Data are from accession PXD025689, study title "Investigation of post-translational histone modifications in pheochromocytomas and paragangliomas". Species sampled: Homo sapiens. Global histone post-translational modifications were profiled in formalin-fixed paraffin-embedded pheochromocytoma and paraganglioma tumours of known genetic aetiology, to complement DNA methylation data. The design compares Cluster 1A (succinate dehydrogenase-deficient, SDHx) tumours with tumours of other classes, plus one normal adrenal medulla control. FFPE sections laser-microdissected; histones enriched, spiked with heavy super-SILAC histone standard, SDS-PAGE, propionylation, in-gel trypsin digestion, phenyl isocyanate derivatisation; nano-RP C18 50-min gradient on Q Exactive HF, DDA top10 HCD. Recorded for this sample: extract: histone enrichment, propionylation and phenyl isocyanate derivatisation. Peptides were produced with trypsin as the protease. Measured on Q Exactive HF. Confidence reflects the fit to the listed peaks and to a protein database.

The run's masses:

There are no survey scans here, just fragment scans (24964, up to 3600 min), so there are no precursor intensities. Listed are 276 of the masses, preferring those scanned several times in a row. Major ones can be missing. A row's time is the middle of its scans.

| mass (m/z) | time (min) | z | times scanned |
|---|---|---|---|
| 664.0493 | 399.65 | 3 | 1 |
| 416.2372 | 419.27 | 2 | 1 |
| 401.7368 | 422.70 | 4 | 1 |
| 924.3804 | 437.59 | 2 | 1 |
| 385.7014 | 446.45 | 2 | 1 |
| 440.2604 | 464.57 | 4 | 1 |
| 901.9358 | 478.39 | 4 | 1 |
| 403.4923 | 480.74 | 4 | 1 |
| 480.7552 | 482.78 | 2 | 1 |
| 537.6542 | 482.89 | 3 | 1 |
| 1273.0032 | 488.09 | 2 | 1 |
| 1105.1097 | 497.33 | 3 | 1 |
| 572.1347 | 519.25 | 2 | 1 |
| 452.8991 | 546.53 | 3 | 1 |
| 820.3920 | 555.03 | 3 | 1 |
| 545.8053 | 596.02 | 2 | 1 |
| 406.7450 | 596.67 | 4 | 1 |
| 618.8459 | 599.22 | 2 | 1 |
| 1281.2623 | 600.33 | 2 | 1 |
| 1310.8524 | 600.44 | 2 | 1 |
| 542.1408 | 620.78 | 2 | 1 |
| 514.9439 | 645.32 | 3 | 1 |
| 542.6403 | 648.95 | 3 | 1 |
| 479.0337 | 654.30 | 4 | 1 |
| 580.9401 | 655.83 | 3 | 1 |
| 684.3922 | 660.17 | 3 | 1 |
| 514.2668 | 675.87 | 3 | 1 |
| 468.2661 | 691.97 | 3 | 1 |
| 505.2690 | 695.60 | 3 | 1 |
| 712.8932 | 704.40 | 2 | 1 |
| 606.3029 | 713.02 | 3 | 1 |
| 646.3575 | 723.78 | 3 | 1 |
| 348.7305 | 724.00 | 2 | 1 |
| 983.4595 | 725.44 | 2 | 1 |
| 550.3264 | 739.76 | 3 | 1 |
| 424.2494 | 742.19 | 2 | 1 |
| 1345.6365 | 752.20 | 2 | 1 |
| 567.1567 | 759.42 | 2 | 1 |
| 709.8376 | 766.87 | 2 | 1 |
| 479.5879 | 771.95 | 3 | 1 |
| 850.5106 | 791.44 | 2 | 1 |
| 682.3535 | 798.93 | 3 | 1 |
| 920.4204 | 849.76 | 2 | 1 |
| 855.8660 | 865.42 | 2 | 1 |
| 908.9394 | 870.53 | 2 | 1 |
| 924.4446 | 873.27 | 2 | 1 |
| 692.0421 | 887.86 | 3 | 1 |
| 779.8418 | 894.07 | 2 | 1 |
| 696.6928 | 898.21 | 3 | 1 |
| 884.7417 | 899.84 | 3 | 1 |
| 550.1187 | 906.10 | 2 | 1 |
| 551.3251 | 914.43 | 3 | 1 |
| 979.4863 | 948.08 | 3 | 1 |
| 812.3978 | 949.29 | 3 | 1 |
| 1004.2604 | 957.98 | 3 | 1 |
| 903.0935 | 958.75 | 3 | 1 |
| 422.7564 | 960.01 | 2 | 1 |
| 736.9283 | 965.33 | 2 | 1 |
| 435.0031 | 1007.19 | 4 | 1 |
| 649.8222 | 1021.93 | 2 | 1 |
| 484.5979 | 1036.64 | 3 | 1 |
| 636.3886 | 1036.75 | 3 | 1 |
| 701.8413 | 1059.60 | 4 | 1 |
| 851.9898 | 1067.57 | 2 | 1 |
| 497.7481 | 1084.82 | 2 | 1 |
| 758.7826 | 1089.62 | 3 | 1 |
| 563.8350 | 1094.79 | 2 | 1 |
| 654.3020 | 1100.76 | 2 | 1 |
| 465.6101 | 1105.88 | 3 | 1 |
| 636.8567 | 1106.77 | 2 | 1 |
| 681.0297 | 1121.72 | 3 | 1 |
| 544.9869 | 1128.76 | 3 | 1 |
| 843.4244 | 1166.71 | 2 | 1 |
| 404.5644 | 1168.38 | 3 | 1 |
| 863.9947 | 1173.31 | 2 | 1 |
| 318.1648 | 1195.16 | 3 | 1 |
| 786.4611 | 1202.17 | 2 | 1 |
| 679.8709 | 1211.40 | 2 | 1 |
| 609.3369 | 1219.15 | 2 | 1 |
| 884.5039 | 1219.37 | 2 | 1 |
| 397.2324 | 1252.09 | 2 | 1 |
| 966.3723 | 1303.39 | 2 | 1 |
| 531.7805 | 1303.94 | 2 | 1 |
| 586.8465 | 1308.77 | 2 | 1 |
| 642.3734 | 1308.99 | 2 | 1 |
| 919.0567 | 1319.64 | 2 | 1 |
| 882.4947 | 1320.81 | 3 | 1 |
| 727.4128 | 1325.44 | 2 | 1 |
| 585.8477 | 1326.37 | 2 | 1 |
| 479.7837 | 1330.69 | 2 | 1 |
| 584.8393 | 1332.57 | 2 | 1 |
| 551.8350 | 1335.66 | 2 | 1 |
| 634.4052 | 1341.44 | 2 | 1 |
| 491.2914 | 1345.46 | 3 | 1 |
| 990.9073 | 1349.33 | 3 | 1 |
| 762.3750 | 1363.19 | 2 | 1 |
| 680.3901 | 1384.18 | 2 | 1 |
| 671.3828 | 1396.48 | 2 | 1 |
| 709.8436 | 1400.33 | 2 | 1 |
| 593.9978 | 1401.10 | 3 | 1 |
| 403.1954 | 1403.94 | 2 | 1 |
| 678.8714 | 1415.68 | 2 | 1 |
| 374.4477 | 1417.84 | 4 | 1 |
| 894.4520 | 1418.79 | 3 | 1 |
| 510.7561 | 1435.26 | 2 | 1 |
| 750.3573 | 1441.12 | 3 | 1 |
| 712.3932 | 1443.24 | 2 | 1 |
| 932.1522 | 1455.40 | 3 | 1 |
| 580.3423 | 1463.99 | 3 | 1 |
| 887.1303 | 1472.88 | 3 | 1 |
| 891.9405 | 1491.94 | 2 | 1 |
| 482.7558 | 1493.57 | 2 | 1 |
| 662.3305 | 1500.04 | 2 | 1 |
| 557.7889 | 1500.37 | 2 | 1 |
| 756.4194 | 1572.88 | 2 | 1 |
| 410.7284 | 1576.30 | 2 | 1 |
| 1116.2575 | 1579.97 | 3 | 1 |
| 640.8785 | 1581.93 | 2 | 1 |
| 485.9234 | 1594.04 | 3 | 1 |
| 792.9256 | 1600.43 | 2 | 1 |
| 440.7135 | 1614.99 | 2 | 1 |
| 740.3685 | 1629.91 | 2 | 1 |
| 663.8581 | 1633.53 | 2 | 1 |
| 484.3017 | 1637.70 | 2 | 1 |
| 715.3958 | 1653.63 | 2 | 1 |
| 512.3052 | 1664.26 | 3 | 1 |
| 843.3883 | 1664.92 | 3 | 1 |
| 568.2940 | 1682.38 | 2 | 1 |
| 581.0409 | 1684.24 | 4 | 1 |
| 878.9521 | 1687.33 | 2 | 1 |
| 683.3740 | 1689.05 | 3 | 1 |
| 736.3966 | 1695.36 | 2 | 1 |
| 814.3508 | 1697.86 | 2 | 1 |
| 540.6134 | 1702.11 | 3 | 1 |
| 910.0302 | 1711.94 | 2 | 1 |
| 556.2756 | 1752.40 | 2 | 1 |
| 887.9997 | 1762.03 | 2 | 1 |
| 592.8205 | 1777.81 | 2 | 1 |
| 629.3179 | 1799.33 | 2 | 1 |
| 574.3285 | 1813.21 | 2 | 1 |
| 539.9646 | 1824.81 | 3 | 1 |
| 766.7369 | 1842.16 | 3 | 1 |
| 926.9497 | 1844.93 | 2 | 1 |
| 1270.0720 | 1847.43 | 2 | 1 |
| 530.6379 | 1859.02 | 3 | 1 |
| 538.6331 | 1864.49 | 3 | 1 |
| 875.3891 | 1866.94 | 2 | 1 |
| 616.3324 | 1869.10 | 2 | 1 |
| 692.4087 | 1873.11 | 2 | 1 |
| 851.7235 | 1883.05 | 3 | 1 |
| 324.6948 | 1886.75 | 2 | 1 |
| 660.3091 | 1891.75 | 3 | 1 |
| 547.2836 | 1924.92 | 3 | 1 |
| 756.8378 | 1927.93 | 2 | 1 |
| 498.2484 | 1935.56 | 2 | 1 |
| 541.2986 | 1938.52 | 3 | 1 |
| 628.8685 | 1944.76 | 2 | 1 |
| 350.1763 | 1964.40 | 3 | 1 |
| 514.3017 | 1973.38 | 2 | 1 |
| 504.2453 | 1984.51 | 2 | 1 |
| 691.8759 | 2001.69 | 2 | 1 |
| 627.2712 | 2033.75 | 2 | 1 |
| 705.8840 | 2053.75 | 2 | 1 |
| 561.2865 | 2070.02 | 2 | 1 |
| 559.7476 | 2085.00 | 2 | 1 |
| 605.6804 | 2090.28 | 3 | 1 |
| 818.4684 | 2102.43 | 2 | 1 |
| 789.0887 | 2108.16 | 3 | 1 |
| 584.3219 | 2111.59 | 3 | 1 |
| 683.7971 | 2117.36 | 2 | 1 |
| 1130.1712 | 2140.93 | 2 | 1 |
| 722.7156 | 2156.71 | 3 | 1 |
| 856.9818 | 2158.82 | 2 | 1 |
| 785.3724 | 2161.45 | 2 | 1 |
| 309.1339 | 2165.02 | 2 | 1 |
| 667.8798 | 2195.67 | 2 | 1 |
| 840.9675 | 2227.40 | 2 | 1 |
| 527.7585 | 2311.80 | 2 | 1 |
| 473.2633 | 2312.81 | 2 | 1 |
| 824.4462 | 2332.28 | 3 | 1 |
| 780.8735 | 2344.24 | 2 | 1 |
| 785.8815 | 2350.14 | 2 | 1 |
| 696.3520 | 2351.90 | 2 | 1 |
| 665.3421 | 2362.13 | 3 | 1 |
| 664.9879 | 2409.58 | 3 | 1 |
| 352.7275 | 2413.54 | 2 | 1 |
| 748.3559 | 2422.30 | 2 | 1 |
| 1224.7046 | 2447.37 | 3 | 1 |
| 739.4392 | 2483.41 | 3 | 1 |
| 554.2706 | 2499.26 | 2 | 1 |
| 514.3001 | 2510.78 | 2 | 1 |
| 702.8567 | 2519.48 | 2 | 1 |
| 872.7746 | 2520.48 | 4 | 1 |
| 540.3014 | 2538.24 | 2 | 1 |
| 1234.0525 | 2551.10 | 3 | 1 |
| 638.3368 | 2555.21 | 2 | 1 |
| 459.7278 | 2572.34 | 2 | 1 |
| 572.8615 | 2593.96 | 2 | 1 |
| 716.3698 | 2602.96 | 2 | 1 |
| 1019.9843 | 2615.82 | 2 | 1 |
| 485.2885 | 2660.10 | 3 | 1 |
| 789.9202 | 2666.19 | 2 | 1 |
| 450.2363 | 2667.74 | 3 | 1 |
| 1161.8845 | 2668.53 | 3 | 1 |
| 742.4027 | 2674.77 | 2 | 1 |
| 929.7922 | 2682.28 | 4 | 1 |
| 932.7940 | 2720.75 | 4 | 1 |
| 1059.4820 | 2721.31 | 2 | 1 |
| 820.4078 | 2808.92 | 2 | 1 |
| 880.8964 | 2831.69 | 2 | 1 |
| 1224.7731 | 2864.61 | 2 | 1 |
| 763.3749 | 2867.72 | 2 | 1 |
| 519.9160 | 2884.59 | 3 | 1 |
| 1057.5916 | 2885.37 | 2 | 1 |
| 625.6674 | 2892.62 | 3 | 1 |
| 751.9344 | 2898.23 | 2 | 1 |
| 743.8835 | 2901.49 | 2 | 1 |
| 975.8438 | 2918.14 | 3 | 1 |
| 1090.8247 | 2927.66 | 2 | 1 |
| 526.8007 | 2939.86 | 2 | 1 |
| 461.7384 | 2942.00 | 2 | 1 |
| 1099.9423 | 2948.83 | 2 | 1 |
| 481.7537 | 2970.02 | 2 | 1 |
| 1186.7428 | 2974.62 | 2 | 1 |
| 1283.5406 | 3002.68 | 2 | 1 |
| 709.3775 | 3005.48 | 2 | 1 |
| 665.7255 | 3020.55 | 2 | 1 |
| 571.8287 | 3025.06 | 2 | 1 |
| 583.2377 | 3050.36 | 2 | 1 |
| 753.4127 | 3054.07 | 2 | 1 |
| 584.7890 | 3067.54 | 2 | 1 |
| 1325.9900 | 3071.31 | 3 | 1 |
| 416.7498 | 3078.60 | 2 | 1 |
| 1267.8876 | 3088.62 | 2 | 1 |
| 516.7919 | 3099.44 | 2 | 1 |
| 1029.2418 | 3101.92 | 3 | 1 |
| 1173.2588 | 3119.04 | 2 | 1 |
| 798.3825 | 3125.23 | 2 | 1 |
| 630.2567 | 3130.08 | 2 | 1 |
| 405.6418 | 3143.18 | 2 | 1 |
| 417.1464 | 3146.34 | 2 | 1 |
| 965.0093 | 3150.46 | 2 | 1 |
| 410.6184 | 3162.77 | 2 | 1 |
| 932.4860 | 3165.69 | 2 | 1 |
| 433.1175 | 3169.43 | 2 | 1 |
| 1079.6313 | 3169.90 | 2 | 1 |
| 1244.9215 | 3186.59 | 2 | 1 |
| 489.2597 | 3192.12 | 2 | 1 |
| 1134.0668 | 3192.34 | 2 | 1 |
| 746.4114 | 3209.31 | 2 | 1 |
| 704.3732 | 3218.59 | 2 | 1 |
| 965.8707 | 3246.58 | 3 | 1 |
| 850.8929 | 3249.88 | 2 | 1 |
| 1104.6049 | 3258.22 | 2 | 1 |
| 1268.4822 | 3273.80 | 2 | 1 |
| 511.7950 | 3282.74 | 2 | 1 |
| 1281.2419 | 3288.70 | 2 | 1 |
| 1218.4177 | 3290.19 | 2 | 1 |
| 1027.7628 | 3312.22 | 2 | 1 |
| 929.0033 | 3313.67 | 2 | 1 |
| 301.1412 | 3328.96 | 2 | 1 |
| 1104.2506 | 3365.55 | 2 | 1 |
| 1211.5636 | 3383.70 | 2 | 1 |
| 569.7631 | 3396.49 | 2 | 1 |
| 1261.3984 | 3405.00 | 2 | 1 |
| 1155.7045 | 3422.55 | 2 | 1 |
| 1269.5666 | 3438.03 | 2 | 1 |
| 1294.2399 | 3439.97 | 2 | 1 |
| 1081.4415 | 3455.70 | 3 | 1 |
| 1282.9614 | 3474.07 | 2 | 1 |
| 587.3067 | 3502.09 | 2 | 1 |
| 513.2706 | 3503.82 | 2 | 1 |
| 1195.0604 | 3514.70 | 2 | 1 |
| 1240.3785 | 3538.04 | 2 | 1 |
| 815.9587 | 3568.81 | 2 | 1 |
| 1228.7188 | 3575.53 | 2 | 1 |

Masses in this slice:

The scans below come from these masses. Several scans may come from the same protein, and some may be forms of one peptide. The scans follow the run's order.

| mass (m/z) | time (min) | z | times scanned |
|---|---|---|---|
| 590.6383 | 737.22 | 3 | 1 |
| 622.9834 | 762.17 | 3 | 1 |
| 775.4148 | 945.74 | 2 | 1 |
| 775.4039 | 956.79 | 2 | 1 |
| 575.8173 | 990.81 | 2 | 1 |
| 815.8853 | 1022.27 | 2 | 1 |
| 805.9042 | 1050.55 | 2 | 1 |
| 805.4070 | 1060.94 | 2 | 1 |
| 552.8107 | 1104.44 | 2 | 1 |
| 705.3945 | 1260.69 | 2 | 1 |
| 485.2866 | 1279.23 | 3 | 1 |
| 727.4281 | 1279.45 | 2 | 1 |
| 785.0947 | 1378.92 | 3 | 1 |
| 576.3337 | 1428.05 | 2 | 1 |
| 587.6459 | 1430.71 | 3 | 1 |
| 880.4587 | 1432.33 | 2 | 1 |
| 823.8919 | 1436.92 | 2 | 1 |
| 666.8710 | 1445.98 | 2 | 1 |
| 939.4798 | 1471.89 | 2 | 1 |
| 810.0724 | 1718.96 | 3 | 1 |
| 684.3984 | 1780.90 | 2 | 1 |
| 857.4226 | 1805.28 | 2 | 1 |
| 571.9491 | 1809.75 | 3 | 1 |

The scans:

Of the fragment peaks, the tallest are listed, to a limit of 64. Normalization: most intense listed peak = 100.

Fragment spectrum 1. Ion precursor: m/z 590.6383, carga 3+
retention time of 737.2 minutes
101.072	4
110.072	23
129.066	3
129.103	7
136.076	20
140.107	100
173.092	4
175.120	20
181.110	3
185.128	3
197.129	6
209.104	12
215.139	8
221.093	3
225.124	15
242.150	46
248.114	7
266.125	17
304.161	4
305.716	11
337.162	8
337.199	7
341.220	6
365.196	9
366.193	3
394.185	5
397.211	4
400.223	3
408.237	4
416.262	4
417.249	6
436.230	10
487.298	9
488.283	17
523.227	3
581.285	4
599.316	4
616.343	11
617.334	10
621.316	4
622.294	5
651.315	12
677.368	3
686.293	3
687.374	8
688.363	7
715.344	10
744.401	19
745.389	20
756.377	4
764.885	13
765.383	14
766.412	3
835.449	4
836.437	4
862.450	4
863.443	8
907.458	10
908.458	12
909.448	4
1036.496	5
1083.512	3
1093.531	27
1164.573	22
Peak labels: 175.120 (y1); 488.283 (y3); 617.334 (y4); 715.344 (y11^2+); 764.885 (y12^2+); 242.150 (b2); 341.220 (b3); 599.316 (y4-18); 756.377 (y12-17^2+); 225.124 (b2-17); 581.285 (b5-17); 101.072 (imm(Q)); 765.383 (y12^2+ M+1)
Top hit: GK(prop)VEQLSPEEEEK(prop)R [tentative]
Source protein: Protein c-Fos (FOS, P01100), if the peptide is right

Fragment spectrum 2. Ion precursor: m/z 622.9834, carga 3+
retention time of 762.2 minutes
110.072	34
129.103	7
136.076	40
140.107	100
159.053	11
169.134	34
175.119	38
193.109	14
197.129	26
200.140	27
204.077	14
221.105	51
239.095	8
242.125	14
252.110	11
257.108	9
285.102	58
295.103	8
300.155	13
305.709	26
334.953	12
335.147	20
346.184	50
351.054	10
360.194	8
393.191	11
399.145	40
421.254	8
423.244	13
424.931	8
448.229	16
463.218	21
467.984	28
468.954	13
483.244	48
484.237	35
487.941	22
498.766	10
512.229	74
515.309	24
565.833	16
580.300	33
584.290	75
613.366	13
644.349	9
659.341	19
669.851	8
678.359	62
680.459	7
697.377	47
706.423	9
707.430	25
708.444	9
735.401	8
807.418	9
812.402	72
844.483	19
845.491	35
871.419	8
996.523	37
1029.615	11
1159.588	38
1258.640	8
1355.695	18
Peak labels: 175.119 (y1); 346.184 (y3); 483.244 (y4); 242.125 (y4^2+); 584.290 (y5); 697.377 (y6); 812.402 (y7); 996.523 (y8); 498.766 (y8^2+); 1159.588 (y9); 580.300 (y9^2+); 1355.695 (y11); 678.359 (y11^2+); 285.102 (b2); 399.145 (b3); 512.229 (b4); 871.419 (b7); 669.851 (y11-17^2+); 221.105 (b2-64); 335.147 (b3-64); 448.229 (b4-64); 644.349 (b6-64); 807.418 (b7-64); 257.108 (a2); 484.237 (a4); 169.134 (int PV-28); 197.129 (int PV); 252.110 (int HN); 300.155 (int K(prop)D); 360.194 (int PVY); 463.218 (int YK(prop)D); 659.341 (int PVYK(prop)D); 110.072 (imm(H)); 136.076 (imm(Y))
Top hit: M(ox)HNIPVYK(prop)DITHGNR [good]
Source protein: Large ribosomal subunit protein mL49 (MRPL49, Q13405)

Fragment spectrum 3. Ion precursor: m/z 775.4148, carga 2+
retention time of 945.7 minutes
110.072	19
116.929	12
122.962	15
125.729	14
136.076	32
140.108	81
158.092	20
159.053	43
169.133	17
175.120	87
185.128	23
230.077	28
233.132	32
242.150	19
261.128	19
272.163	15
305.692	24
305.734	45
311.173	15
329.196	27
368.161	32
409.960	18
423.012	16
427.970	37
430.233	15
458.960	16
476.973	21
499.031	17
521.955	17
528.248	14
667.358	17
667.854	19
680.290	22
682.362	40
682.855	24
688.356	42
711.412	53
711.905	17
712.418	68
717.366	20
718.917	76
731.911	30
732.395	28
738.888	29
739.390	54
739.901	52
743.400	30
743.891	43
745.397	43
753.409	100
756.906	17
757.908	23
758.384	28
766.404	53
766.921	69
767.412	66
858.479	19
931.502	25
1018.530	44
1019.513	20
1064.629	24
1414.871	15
Peak labels: 175.120 (y1); 329.196 (y3); 430.233 (y4); 711.412 (y6); 931.502 (y8); 1018.530 (y9); 261.128 (b2); 688.356 (b12^2+); 158.092 (y1-17); 233.132 (a2); 766.404 (parent-18^2+); 136.076 (imm(Y))
Top hit: M(ox)LSK(prop)SGYPK(prop)TPGR [good]
Source protein: Secretogranin-2 (SCG2, P13521)

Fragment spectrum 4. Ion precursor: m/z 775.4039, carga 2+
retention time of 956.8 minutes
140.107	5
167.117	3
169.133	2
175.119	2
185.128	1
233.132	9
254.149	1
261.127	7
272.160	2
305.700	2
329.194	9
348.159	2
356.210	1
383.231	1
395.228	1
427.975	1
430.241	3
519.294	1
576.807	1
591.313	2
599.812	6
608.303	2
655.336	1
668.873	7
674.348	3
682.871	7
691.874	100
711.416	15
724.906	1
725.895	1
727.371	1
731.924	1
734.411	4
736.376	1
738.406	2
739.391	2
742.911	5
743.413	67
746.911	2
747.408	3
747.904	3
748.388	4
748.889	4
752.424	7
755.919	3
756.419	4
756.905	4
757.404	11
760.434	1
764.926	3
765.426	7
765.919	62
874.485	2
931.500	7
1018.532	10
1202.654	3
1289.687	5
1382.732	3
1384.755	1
Same precursor as scan 3, but 11 min later. Recurring here: scan 3's b2, y1, y3, y4, y6, y8 and y9.
Peak labels: 175.119 (y1); 329.194 (y3); 430.241 (y4); 711.416 (y6); 356.210 (y6^2+); 874.485 (y7); 931.500 (y8); 1018.532 (y9); 1202.654 (y10); 1289.687 (y11); 261.127 (b2); 348.159 (b3); 1384.755 (y12-18); 233.132 (a2)
Top hit: M(ox)LSK(prop)SGYPK(prop)TPGR [good]
Source protein: Secretogranin-2 (SCG2, P13521)

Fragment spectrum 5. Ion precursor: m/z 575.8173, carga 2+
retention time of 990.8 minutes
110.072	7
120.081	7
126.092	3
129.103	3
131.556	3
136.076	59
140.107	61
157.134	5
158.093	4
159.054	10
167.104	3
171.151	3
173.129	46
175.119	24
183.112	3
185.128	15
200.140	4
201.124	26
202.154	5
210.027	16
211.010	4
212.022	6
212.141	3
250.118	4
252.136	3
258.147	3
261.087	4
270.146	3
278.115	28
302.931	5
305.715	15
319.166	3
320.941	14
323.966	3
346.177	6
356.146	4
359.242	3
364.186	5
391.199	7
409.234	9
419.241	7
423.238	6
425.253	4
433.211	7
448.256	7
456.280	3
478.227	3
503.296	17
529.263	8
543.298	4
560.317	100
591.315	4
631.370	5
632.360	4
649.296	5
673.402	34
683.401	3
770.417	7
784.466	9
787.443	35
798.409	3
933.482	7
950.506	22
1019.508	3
Peak labels: 175.119 (y1); 359.242 (y2); 503.296 (y4); 560.317 (y5); 673.402 (y6); 787.443 (y7); 950.506 (y8); 201.124 (b2); 364.186 (b3); 478.227 (b4); 591.315 (b5); 158.093 (y1-17); 770.417 (y7-17); 933.482 (y8-17); 183.112 (b2-18); 346.177 (b3-18); 173.129 (a2); 250.118 (int YN-28); 278.115 (int YN); 391.199 (int LYN); 136.076 (imm(Y))
Top hit: SLYNLGGSK(prop)R [good]
Source protein: Keratin, type II cytoskeletal 5 (KRT5, P13647) (or a close relative), a common contaminant

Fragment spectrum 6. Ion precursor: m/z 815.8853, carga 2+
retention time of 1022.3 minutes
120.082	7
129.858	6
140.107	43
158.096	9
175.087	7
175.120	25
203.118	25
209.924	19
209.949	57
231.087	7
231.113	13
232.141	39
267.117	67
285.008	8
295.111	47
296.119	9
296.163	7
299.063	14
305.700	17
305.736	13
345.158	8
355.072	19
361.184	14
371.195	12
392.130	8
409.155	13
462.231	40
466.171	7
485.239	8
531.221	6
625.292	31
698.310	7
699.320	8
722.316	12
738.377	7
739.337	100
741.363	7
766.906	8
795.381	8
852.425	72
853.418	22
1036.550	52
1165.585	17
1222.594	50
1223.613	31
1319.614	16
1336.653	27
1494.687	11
Peak labels: 175.120 (y1); 232.141 (y2); 361.184 (y3); 462.231 (y4); 625.292 (y5); 739.337 (y6); 852.425 (y7); 1036.550 (y8); 1165.585 (y9); 1222.594 (y10); 1336.653 (y11); 295.111 (b2); 409.155 (b3); 466.171 (b4); 722.316 (y6-17); 1319.614 (y11-17); 231.113 (b2-64); 345.158 (b3-64); 392.130 (b3-17); 531.221 (b5-64); 267.117 (a2); 371.195 (int GEK(prop)); 485.239 (int NGEK(prop)); 120.082 (imm(F))
Top hit: M(ox)FNGEK(prop)INYTEGR [good]
Source protein: Glucose-6-phosphate isomerase (GPI, P06744)

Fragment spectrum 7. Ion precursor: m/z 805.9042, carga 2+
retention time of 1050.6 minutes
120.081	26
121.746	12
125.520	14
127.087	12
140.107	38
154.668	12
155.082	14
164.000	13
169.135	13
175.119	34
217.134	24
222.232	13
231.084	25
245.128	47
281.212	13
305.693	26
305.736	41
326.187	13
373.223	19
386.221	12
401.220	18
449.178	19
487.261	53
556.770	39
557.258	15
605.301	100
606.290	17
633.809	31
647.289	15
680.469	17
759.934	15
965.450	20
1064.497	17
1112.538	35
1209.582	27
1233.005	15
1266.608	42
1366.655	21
Peak labels: 175.119 (y1); 386.221 (y3); 487.261 (y4); 1112.538 (y9); 556.770 (y9^2+); 1209.582 (y10); 605.301 (y10^2+); 1266.608 (y11); 633.809 (y11^2+); 245.128 (b2); 401.220 (b4); 326.187 (b3-18); 217.134 (a2); 373.223 (a4); 127.087 (int GP-28); 155.082 (int GP); 120.081 (imm(F))
Top hit: FPVGPPK(prop)NDDTPNR via the M+1 peak [good]
Source protein: Secretogranin-2 (SCG2, P13521)

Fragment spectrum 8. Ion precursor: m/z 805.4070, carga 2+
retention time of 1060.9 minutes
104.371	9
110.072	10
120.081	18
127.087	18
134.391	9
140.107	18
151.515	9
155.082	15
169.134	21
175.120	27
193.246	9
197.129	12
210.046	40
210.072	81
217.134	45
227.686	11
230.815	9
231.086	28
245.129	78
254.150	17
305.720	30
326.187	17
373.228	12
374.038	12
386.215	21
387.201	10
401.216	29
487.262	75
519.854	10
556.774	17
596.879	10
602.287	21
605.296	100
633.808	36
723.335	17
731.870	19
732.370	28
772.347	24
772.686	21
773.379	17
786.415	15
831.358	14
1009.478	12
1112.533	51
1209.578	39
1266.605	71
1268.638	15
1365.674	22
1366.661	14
Peak labels: 175.120 (y1); 386.215 (y3); 487.262 (y4); 602.287 (y5); 831.358 (y7); 1112.533 (y9); 556.774 (y9^2+); 1209.578 (y10); 605.296 (y10^2+); 1266.605 (y11); 633.808 (y11^2+); 1365.674 (y12); 731.870 (y13^2+); 245.129 (b2); 401.216 (b4); 326.187 (b3-18); 217.134 (a2); 127.087 (int GP-28); 155.082 (int GP); 169.134 (int PV-28); 197.129 (int PV); 254.150 (int PVG); 723.335 (int PPK(prop)NDD); 120.081 (imm(F)); 732.370 (y13^2+ M+1)
Top hit: FPVGPPK(prop)NDDTPNR [good]
Source protein: Secretogranin-2 (SCG2, P13521)

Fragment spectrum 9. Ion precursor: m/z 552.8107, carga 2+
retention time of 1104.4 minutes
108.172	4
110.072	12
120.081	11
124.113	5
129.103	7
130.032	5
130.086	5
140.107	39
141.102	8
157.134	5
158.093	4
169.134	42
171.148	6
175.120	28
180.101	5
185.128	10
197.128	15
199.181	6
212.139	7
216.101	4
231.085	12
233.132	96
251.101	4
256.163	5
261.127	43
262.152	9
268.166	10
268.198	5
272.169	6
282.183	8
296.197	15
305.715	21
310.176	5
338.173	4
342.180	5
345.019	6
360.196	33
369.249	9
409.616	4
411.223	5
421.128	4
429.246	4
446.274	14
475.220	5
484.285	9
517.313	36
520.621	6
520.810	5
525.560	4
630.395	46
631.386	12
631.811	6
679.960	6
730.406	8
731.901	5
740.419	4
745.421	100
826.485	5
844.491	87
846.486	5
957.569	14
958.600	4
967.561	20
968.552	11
Peak labels: 175.120 (y1); 262.152 (y2); 446.274 (y3); 517.313 (y4); 630.395 (y5); 745.421 (y6); 844.491 (y7); 957.569 (y8); 261.127 (b2); 360.196 (b3); 475.220 (b4); 158.093 (y1-17); 429.246 (y3-17); 826.485 (y7-18); 197.128 (b2-64); 296.197 (b3-64); 411.223 (b4-64); 233.132 (a2); 520.810 (parent-64^2+); 157.134 (int LA-28); 185.128 (int LA); 369.249 (int LAK(prop))
Top hit: M(ox)LVDLAK(prop)SR [good]
Source protein: Glucose-6-phosphate isomerase (GPI, P06744)

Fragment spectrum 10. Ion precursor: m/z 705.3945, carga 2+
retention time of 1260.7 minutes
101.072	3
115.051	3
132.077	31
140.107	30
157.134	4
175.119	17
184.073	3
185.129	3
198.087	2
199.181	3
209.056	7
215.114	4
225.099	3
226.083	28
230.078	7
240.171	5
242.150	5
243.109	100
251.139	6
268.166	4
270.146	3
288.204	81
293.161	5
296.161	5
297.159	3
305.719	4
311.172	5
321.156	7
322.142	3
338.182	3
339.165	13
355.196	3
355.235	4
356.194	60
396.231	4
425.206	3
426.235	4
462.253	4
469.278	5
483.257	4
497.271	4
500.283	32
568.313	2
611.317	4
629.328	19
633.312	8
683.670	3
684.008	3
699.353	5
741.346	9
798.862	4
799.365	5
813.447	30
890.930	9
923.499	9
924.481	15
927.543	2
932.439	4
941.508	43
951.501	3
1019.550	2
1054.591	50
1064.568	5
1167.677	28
Peak labels: 175.119 (y1); 288.204 (y2); 500.283 (y4); 629.328 (y5); 813.447 (y6); 941.508 (y7); 1054.591 (y8); 1167.677 (y9); 243.109 (b2); 356.194 (b3); 469.278 (b4); 483.257 (y4-17); 611.317 (y5-18); 923.499 (y7-18); 924.481 (y7-17); 462.253 (y7-18^2+); 225.099 (b2-18); 226.083 (b2-17); 338.182 (b3-18); 339.165 (b3-17); 215.114 (a2); 242.150 (int QL); 355.235 (int QLL); 101.072 (imm(Q))
Top hit: NQLLQK(prop)EPDLR [good]
Source protein: Secretogranin-2 (SCG2, P13521)

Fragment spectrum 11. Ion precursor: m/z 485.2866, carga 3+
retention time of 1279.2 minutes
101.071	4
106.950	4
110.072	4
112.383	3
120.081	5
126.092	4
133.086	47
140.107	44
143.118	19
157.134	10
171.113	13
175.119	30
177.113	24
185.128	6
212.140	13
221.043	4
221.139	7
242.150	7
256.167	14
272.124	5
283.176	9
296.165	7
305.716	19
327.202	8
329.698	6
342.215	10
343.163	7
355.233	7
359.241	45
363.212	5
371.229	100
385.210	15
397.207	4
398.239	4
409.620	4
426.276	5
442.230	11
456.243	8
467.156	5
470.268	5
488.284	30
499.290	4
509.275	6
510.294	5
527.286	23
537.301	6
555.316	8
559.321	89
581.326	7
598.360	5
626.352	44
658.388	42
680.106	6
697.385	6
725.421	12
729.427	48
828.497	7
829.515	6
Peak labels: 175.119 (y1); 359.241 (y2); 488.284 (y3); 559.321 (y4); 658.388 (y5); 329.698 (y5^2+); 729.427 (y6); 828.497 (y7); 256.167 (b2); 385.210 (b3); 456.243 (b4); 527.286 (b5); 626.352 (b6); 725.421 (b7); 363.212 (b7^2+); 342.215 (y2-17); 470.268 (y3-18); 509.275 (b5-18); 157.134 (a1); 499.290 (a5); 598.360 (a6); 143.118 (int AV-28); 171.113 (int AV); 242.150 (int AAV); 272.124 (int AEA); 343.163 (int AEAA)
Top hit: K(prop)AEAAVVAVAEK(prop)R [fair]; or (prop)-KAEAAVVAVAEK(prop)R [speculative]
The fragments leave the site open.
Source protein: Selenoprotein H (SELENOH, Q8IZQ5)

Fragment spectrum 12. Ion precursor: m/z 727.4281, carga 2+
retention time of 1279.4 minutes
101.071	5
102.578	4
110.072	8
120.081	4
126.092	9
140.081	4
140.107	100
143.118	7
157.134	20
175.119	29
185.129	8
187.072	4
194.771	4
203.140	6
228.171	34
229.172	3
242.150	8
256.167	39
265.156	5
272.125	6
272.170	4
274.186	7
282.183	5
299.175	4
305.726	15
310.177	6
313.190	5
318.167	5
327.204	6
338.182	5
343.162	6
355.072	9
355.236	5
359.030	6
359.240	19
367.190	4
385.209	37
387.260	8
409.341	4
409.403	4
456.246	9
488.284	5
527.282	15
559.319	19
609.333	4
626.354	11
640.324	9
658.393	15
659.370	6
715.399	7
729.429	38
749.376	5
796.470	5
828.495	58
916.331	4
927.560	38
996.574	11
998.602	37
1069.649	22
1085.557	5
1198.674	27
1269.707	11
Peak labels: 175.119 (y1); 359.240 (y2); 488.284 (y3); 559.319 (y4); 658.393 (y5); 729.429 (y6); 828.495 (y7); 927.560 (y8); 998.602 (y9); 1069.649 (y10); 1198.674 (y11); 1269.707 (y12); 256.167 (b2); 385.209 (b3); 456.246 (b4); 527.282 (b5); 626.354 (b6); 796.470 (b8); 609.333 (b6-17); 157.134 (a1); 228.171 (a2); 242.150 (int AAV); 272.125 (int AEA); 343.162 (int AEAA)
Top hit: K(prop)AEAAVVAVAEK(prop)R [good]
Source protein: Selenoprotein H (SELENOH, Q8IZQ5)

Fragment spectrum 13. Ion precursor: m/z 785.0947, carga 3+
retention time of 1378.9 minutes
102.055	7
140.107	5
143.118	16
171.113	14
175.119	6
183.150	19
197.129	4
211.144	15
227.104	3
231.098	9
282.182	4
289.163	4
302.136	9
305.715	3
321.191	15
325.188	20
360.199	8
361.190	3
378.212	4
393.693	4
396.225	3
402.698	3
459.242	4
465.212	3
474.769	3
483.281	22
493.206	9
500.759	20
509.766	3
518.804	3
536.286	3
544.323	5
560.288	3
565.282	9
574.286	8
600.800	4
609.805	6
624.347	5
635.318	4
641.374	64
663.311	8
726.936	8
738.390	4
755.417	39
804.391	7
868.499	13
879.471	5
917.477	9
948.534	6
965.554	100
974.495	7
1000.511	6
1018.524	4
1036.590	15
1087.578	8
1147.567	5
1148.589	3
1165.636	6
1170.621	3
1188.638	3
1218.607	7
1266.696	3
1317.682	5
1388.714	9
Peak labels: 175.119 (y1); 289.163 (y2); 360.199 (y3); 544.323 (y4); 641.374 (y5); 321.191 (y5^2+); 755.417 (y6); 378.212 (y6^2+); 868.499 (y7); 965.554 (y8); 483.281 (y8^2+); 1036.590 (y9); 518.804 (y9^2+); 1165.636 (y10); 171.113 (b2); 663.311 (b6); 974.495 (b9); 1087.578 (b10); 1188.638 (b11); 1317.682 (b12); 1388.714 (b13); 624.347 (y5-17); 738.390 (y6-17); 948.534 (y8-17); 474.769 (y8-17^2+); 1170.621 (b11-18); 143.118 (a2); 635.318 (a6); 183.150 (int PL-28); 211.144 (int PL); 227.104 (int PE); 231.098 (int TE); 282.182 (int PK(prop)); 302.136 (int TEA); 325.188 (int PLN); 396.225 (int NPK(prop)); 465.212 (int EHPT); 493.206 (int PEEH); 102.055 (imm(E))
Top hit: VAPEEHPTLLTEAPLNPK(prop)ANR [good]
Source protein: Actin, aortic smooth muscle (ACTA2, P62736) (or a close relative)

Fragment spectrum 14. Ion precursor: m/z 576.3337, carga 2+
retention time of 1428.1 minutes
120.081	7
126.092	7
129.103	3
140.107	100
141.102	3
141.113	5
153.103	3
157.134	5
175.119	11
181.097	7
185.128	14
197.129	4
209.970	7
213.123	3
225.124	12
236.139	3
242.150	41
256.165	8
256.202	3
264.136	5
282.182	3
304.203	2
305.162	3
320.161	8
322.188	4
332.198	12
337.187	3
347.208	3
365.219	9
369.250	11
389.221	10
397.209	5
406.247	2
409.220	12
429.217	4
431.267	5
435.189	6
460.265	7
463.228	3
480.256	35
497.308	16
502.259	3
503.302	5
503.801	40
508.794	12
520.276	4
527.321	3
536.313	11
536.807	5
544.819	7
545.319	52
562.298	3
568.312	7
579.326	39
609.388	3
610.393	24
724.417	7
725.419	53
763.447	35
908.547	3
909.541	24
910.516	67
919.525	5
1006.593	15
Peak labels: 175.119 (y1); 322.188 (y2); 409.220 (y3); 480.256 (y4); 579.326 (y5); 763.447 (y6); 910.516 (y7); 242.150 (b2); 389.221 (b3); 305.162 (y2-17); 463.228 (y4-17); 562.298 (y5-17); 225.124 (b2-17); 431.267 (int FK(prop)V); 120.081 (imm(F))
Top hit: GK(prop)FK(prop)VASFR [good]
Source protein: Phosphatidylethanolamine-binding protein 1 (PEBP1, P30086)

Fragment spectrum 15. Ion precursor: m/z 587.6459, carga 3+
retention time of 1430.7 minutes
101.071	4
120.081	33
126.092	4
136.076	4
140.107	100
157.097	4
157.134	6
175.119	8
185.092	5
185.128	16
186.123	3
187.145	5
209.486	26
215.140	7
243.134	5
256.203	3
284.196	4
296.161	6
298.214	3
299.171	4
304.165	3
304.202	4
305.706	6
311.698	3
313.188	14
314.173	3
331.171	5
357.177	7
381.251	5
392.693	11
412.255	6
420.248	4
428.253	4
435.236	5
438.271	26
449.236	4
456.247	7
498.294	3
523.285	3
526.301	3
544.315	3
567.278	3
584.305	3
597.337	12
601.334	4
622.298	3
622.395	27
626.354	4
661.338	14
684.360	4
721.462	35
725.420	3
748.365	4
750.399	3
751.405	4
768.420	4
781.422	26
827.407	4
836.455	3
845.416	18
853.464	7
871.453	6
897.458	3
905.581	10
Peak labels: 175.119 (y1); 435.236 (y3); 661.338 (y5); 331.171 (y5^2+); 748.365 (y6); 845.416 (y7); 243.134 (b2); 357.177 (b3); 456.247 (b4); 584.305 (b5); 768.420 (b6); 597.337 (y5-64); 299.171 (y5-64^2+); 781.422 (y7-64); 827.407 (y7-18); 567.278 (b5-17); 751.405 (b6-17); 215.140 (a2); 428.253 (a4); 412.255 (int VQK(prop)); 526.301 (int NVQK(prop)); 101.071 (imm(Q)); 120.081 (imm(F))
Top hit: LENVQK(prop)FPSPEM(ox)IR via the M+1 peak [good]
Source protein: Secretogranin-2 (SCG2, P13521)

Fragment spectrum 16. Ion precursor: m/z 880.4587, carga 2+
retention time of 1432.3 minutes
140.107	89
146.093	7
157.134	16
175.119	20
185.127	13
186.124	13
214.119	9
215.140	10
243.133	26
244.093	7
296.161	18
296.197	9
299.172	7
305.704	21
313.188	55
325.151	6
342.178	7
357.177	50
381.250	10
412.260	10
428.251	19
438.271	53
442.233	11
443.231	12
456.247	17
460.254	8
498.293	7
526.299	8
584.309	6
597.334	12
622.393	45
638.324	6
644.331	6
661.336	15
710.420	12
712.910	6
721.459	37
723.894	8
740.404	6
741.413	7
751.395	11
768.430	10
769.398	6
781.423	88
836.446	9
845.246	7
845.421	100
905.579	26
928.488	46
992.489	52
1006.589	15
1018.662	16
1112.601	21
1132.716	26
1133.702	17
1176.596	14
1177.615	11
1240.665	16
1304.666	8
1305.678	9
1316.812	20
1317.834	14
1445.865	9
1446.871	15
Peak labels: 175.119 (y1); 661.336 (y5); 845.421 (y7); 992.489 (y8); 1176.596 (y9); 1304.666 (y10); 243.133 (b2); 357.177 (b3); 456.247 (b4); 584.309 (b5); 768.430 (b6); 597.334 (y5-64); 781.423 (y7-64); 928.488 (y8-64); 1240.665 (y10-64); 644.331 (y10-17^2+); 751.395 (b6-17); 215.140 (a2); 428.251 (a4); 342.178 (int NVQ); 460.254 (int QK(prop)F); 526.299 (int NVQK(prop)); 1305.678 (y10 M+1)
Top hit: LENVQK(prop)FPSPEM(ox)IR [fair]; or LENVQK(prop)FPSP(ox)EMIR [speculative]
The fragments leave the site open.
Source protein: Secretogranin-2 (SCG2, P13521)

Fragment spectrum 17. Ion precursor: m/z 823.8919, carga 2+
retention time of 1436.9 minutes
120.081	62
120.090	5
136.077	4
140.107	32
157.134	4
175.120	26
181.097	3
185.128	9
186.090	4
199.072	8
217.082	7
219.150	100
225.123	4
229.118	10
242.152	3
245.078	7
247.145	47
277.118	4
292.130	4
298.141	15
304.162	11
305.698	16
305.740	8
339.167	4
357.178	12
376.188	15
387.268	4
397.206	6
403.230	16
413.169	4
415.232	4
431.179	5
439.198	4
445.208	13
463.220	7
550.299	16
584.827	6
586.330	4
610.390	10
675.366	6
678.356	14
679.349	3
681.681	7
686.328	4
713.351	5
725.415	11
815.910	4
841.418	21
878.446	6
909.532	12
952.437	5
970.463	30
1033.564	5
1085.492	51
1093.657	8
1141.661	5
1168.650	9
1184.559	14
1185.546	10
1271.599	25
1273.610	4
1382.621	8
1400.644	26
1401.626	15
Peak labels: 175.120 (y1); 304.162 (y2); 403.230 (y3); 550.299 (y4); 678.356 (y5); 841.418 (y6); 970.463 (y7); 1085.492 (y8); 1184.559 (y9); 1271.599 (y10); 1400.644 (y11); 247.145 (b2); 376.188 (b3); 463.220 (b4); 1382.621 (y11-18); 445.208 (b4-18); 219.150 (a2); 199.072 (int ES-18); 217.082 (int ES); 229.118 (int VE); 245.078 (int DE); 292.130 (int YQ); 431.179 (int ESVD); 439.198 (int YQF); 120.081 (imm(F)); 136.077 (imm(Y))
Top hit: FVESVDEYQFVER [firm]
Source protein: Large ribosomal subunit protein mL49 (MRPL49, Q13405)

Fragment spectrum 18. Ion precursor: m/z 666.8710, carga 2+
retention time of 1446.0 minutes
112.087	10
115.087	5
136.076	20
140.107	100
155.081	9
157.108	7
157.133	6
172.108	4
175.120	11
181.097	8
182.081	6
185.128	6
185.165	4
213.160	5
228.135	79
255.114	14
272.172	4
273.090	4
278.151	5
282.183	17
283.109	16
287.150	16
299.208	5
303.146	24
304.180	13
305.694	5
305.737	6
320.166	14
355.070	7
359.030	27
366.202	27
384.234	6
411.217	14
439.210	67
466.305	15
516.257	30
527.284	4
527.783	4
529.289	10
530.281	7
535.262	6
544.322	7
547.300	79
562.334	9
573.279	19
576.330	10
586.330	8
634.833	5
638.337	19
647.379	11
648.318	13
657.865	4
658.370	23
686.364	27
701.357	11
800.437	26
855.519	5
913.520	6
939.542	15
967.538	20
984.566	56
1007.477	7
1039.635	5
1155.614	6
Peak labels: 182.081 (y1); 366.202 (y2); 647.379 (y4); 304.180 (b2); 516.257 (b4); 573.279 (b5); 686.364 (b6); 967.538 (b8); 576.330 (b9^2+); 287.150 (b2-17); 658.370 (a6); 939.542 (a8); 657.865 (parent-18^2+); 112.087 (imm(R-17)); 136.076 (imm(Y))
Top hit: FRPDGLPK(prop)K(prop)Y [good]
Source protein: Serum amyloid A-4 protein (SAA4, P35542)

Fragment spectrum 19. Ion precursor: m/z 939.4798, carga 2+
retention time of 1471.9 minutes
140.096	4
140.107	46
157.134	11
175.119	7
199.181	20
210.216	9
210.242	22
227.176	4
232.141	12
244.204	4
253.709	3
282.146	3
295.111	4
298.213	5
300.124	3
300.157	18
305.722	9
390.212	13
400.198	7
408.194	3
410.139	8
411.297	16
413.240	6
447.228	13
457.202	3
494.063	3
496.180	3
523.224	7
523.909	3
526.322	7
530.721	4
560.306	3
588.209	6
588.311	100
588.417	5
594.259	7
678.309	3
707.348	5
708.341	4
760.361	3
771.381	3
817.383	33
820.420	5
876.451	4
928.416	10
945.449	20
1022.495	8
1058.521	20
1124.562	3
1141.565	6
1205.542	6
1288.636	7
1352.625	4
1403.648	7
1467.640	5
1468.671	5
Peak labels: 175.119 (y1); 232.141 (y2); 390.212 (y4); 588.311 (y6); 760.361 (y8); 817.383 (y9); 945.449 (y10); 1058.521 (y11); 1205.542 (y12); 1352.625 (y13); 1467.640 (y14); 227.176 (b2); 411.297 (b3); 526.322 (b4); 820.420 (b6); 928.416 (y10-17); 1141.565 (y12-64); 1288.636 (y13-64); 1403.648 (y14-64); 199.181 (a2); 295.111 (int FM(ox)); 298.213 (int IK(prop)); 300.157 (int K(prop)D); 408.194 (int FM(ox)I); 410.139 (int DFM(ox)); 413.240 (int IK(prop)D); 523.224 (int DFM(ox)I); 560.306 (int IK(prop)DF); 594.259 (int K(prop)DFM(ox))
Top hit: IIK(prop)DFM(ox)IQGGDPTGTGR [good]
Source protein: Peptidyl-prolyl cis-trans isomerase-like 1 (PPIL1, Q9Y3C6)

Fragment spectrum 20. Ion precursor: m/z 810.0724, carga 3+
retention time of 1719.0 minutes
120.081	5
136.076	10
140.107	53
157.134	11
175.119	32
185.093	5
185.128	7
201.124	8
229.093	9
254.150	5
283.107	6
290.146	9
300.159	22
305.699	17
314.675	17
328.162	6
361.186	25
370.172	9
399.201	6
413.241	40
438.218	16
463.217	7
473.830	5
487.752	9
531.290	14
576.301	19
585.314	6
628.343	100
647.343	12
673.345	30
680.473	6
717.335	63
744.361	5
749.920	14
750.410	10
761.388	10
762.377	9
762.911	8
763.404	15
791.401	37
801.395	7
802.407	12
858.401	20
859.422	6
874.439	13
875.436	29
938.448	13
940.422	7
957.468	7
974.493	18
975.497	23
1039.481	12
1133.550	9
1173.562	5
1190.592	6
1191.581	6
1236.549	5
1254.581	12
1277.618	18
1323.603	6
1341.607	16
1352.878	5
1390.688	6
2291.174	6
Peak labels: 175.119 (y1); 290.146 (y2); 361.186 (y3); 531.290 (y5); 628.343 (y6); 314.675 (y6^2+); 791.401 (y7); 938.448 (y8); 1039.481 (y9); 1254.581 (y12); 1341.607 (y13); 300.159 (b2); 413.241 (b3); 576.301 (b4); 647.343 (b5); 761.388 (b6); 875.436 (b7); 438.218 (b7^2+); 974.493 (b8); 487.752 (b8^2+); 874.439 (y8-64); 975.497 (y9-64); 1236.549 (y12-18); 1277.618 (y13-64); 1323.603 (y13-18); 744.361 (b6-17); 858.401 (b7-17); 957.468 (b8-17); 157.134 (a1); 185.128 (int IA); 201.124 (int LS); 229.093 (int NN); 328.162 (int NNV); 399.201 (int ANNV); 463.217 (int DLYA); 136.076 (imm(Y))
Top hit: K(prop)DLYANNVLSGGTTM(ox)YPGIADR [fair]; or (prop)-KDLYANNVLSGGTTM(ox)YPGIADR [speculative]
The fragments leave the site open.
Source protein: Actin, aortic smooth muscle (ACTA2, P62736) (or a close relative)

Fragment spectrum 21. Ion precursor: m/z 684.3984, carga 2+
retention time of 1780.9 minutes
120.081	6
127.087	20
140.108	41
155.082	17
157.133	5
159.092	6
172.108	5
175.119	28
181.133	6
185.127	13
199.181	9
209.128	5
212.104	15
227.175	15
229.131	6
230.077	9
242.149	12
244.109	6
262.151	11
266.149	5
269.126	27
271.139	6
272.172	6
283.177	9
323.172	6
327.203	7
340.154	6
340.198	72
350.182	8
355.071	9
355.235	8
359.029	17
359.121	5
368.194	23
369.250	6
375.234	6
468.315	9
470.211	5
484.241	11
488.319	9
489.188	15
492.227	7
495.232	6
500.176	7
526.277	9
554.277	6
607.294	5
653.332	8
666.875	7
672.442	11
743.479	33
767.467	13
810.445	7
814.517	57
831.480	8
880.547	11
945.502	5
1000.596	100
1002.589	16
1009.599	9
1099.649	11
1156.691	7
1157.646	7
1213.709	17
Peak labels: 175.119 (y1); 262.151 (y2); 375.234 (y3); 488.319 (y4); 672.442 (y5); 743.479 (y6); 814.517 (y7); 1000.596 (y8); 1156.691 (y10); 1213.709 (y11); 155.082 (b2); 212.104 (b3); 269.126 (b4); 368.194 (b5); 554.277 (b6); 350.182 (b5-18); 607.294 (b7-18); 127.087 (a2); 340.198 (a5); 526.277 (a6); 199.181 (int LI-28); 227.175 (int LI); 327.203 (int AAK(prop)); 369.250 (int AK(prop)L); 159.092 (imm(W))
Top hit: GPGGVWAAK(prop)LISR [good]
Source protein: Serum amyloid A-4 protein (SAA4, P35542)

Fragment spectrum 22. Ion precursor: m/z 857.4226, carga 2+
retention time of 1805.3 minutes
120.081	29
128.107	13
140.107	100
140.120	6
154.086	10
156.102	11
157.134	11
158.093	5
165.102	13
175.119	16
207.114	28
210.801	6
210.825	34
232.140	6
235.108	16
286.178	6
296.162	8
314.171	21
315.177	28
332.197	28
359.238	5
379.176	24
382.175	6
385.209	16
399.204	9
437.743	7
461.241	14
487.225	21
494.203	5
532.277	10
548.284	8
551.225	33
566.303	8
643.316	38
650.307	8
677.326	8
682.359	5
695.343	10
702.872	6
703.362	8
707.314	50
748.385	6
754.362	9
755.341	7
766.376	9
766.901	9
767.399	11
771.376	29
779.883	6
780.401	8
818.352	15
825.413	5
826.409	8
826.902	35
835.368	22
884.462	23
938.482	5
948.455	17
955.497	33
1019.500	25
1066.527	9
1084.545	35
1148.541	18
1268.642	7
Peak labels: 175.119 (y1); 232.140 (y2); 379.176 (y3); 494.203 (y4); 551.225 (y5); 707.314 (y7); 835.368 (y8); 948.455 (y9); 1019.500 (y10); 1148.541 (y11); 235.108 (b2); 382.175 (b3); 566.303 (b4); 695.343 (b5); 766.376 (b6); 158.093 (y1-17); 315.177 (y3-64); 487.225 (y5-64); 643.316 (y7-64); 771.376 (y8-64); 818.352 (y8-17); 884.462 (y9-64); 955.497 (y10-64); 1084.545 (y11-64); 548.284 (b4-18); 677.326 (b5-18); 207.114 (a2); 296.162 (int EAL-18); 314.171 (int EAL); 385.209 (int K(prop)EA); 461.241 (int FK(prop)E); 532.277 (int FK(prop)EA); 120.081 (imm(F))
Top hit: SFFK(prop)EALQGVGDM(ox)GR [good]
Source protein: Serum amyloid A-4 protein (SAA4, P35542)

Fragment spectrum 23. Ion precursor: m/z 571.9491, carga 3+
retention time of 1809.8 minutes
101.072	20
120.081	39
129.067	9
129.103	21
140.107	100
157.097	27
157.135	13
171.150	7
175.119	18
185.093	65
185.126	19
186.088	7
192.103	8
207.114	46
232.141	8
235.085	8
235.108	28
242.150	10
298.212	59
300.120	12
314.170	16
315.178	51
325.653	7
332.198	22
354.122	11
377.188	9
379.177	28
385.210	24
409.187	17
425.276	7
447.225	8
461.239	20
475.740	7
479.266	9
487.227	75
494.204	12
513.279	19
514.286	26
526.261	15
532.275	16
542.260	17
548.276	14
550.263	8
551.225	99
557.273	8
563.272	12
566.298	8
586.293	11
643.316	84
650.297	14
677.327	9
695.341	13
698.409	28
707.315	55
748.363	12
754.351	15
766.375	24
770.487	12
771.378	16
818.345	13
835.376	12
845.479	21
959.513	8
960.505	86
The same neutral mass as scan 22, at another charge, but 4 min later. Shared peaks include scan 22's b6, y1, y2, y3, y4, y5, y7 and y8.
Peak labels: 175.119 (y1); 232.141 (y2); 379.177 (y3); 494.204 (y4); 551.225 (y5); 650.297 (y6); 325.653 (y6^2+); 707.315 (y7); 835.376 (y8); 235.108 (b2); 566.298 (b4); 695.341 (b5); 766.375 (b6); 315.178 (y3-64); 487.227 (y5-64); 586.293 (y6-64); 643.316 (y7-64); 771.378 (y8-64); 818.345 (y8-17); 409.187 (y8-18^2+); 677.327 (b5-18); 748.363 (b6-18); 207.114 (a2); 314.170 (int EAL); 385.210 (int K(prop)EA); 461.239 (int FK(prop)E); 479.266 (int FFK(prop)); 532.275 (int FK(prop)EA); 101.072 (imm(Q)); 120.081 (imm(F))
Top hit: SFFK(prop)EALQGVGDM(ox)GR [good]
Source protein: Serum amyloid A-4 protein (SAA4, P35542)

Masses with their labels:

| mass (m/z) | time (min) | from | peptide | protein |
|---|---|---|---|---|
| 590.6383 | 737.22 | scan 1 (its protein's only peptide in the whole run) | GK(prop)VEQLSPEEEEK(prop)R (only a guess) | FOS, if the peptide is right (rests on one peptide) |
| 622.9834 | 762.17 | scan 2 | M(ox)HNIPVYK(prop)DITHGNR | MRPL49 |
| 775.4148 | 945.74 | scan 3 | M(ox)LSK(prop)SGYPK(prop)TPGR | SCG2 |
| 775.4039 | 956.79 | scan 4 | M(ox)LSK(prop)SGYPK(prop)TPGR | SCG2 |
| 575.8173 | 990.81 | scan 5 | SLYNLGGSK(prop)R | KRT5 (or a close relative), a contaminant |
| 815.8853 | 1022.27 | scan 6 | M(ox)FNGEK(prop)INYTEGR | GPI |
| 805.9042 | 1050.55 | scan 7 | FPVGPPK(prop)NDDTPNR via the M+1 peak | SCG2 |
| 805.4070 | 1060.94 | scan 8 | FPVGPPK(prop)NDDTPNR | SCG2 |
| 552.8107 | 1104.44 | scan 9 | M(ox)LVDLAK(prop)SR | GPI |
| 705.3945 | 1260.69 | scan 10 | NQLLQK(prop)EPDLR | SCG2 |
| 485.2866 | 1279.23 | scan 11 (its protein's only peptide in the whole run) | K(prop)AEAAVVAVAEK(prop)R (site uncertain) | SELENOH (rests on one peptide) |
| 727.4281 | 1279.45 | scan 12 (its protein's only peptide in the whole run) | K(prop)AEAAVVAVAEK(prop)R | SELENOH (rests on one peptide) |
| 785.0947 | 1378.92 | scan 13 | VAPEEHPTLLTEAPLNPK(prop)ANR | ACTA2 (or a close relative) |
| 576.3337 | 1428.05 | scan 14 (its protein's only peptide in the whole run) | GK(prop)FK(prop)VASFR | PEBP1 (rests on one peptide) |
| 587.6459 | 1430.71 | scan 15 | LENVQK(prop)FPSPEM(ox)IR via the M+1 peak | SCG2 |
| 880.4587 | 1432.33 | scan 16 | LENVQK(prop)FPSPEM(ox)IR (site uncertain) | SCG2 |
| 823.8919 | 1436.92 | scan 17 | FVESVDEYQFVER | MRPL49 |
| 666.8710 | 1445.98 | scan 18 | FRPDGLPK(prop)K(prop)Y | SAA4 |
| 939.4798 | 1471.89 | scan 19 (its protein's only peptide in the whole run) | IIK(prop)DFM(ox)IQGGDPTGTGR | PPIL1 (rests on one peptide) |
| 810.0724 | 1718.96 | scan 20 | K(prop)DLYANNVLSGGTTM(ox)YPGIADR (site uncertain) | ACTA2 (or a close relative) |
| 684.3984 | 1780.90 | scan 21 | GPGGVWAAK(prop)LISR | SAA4 |
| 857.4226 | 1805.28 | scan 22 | SFFK(prop)EALQGVGDM(ox)GR | SAA4 |
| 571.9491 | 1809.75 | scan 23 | SFFK(prop)EALQGVGDM(ox)GR | SAA4 |

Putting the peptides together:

- Scans 2 and 17: 2 peptides of Large ribosomal subunit protein mL49 (MRPL49, Q13405). These scans cover residues 38-50 and 91-105 of its 166 residues.
- Scans 3, 4, 7, 8, 10, 15 and 16: 4 peptides of Secretogranin-2 (SCG2, P13521). These scans cover residues 33-57, 409-421 and 569-582 of its 617 residues.
- Scans 6 and 9: 2 peptides of Glucose-6-phosphate isomerase (GPI, P06744). These scans cover residues 67-75 and 84-96 of its 558 residues.
- Scans 13 and 20: 2 peptides of Actin, aortic smooth muscle (ACTA2, P62736). These scans cover residues 98-118 and 293-314 of its 377 residues. Each could also come from a close relative.
- Scans 18, 21, 22 and 23: 3 peptides of Serum amyloid A-4 protein (SAA4, P35542). These scans cover residues 23-37, 66-78 and 121-130 of its 130 residues.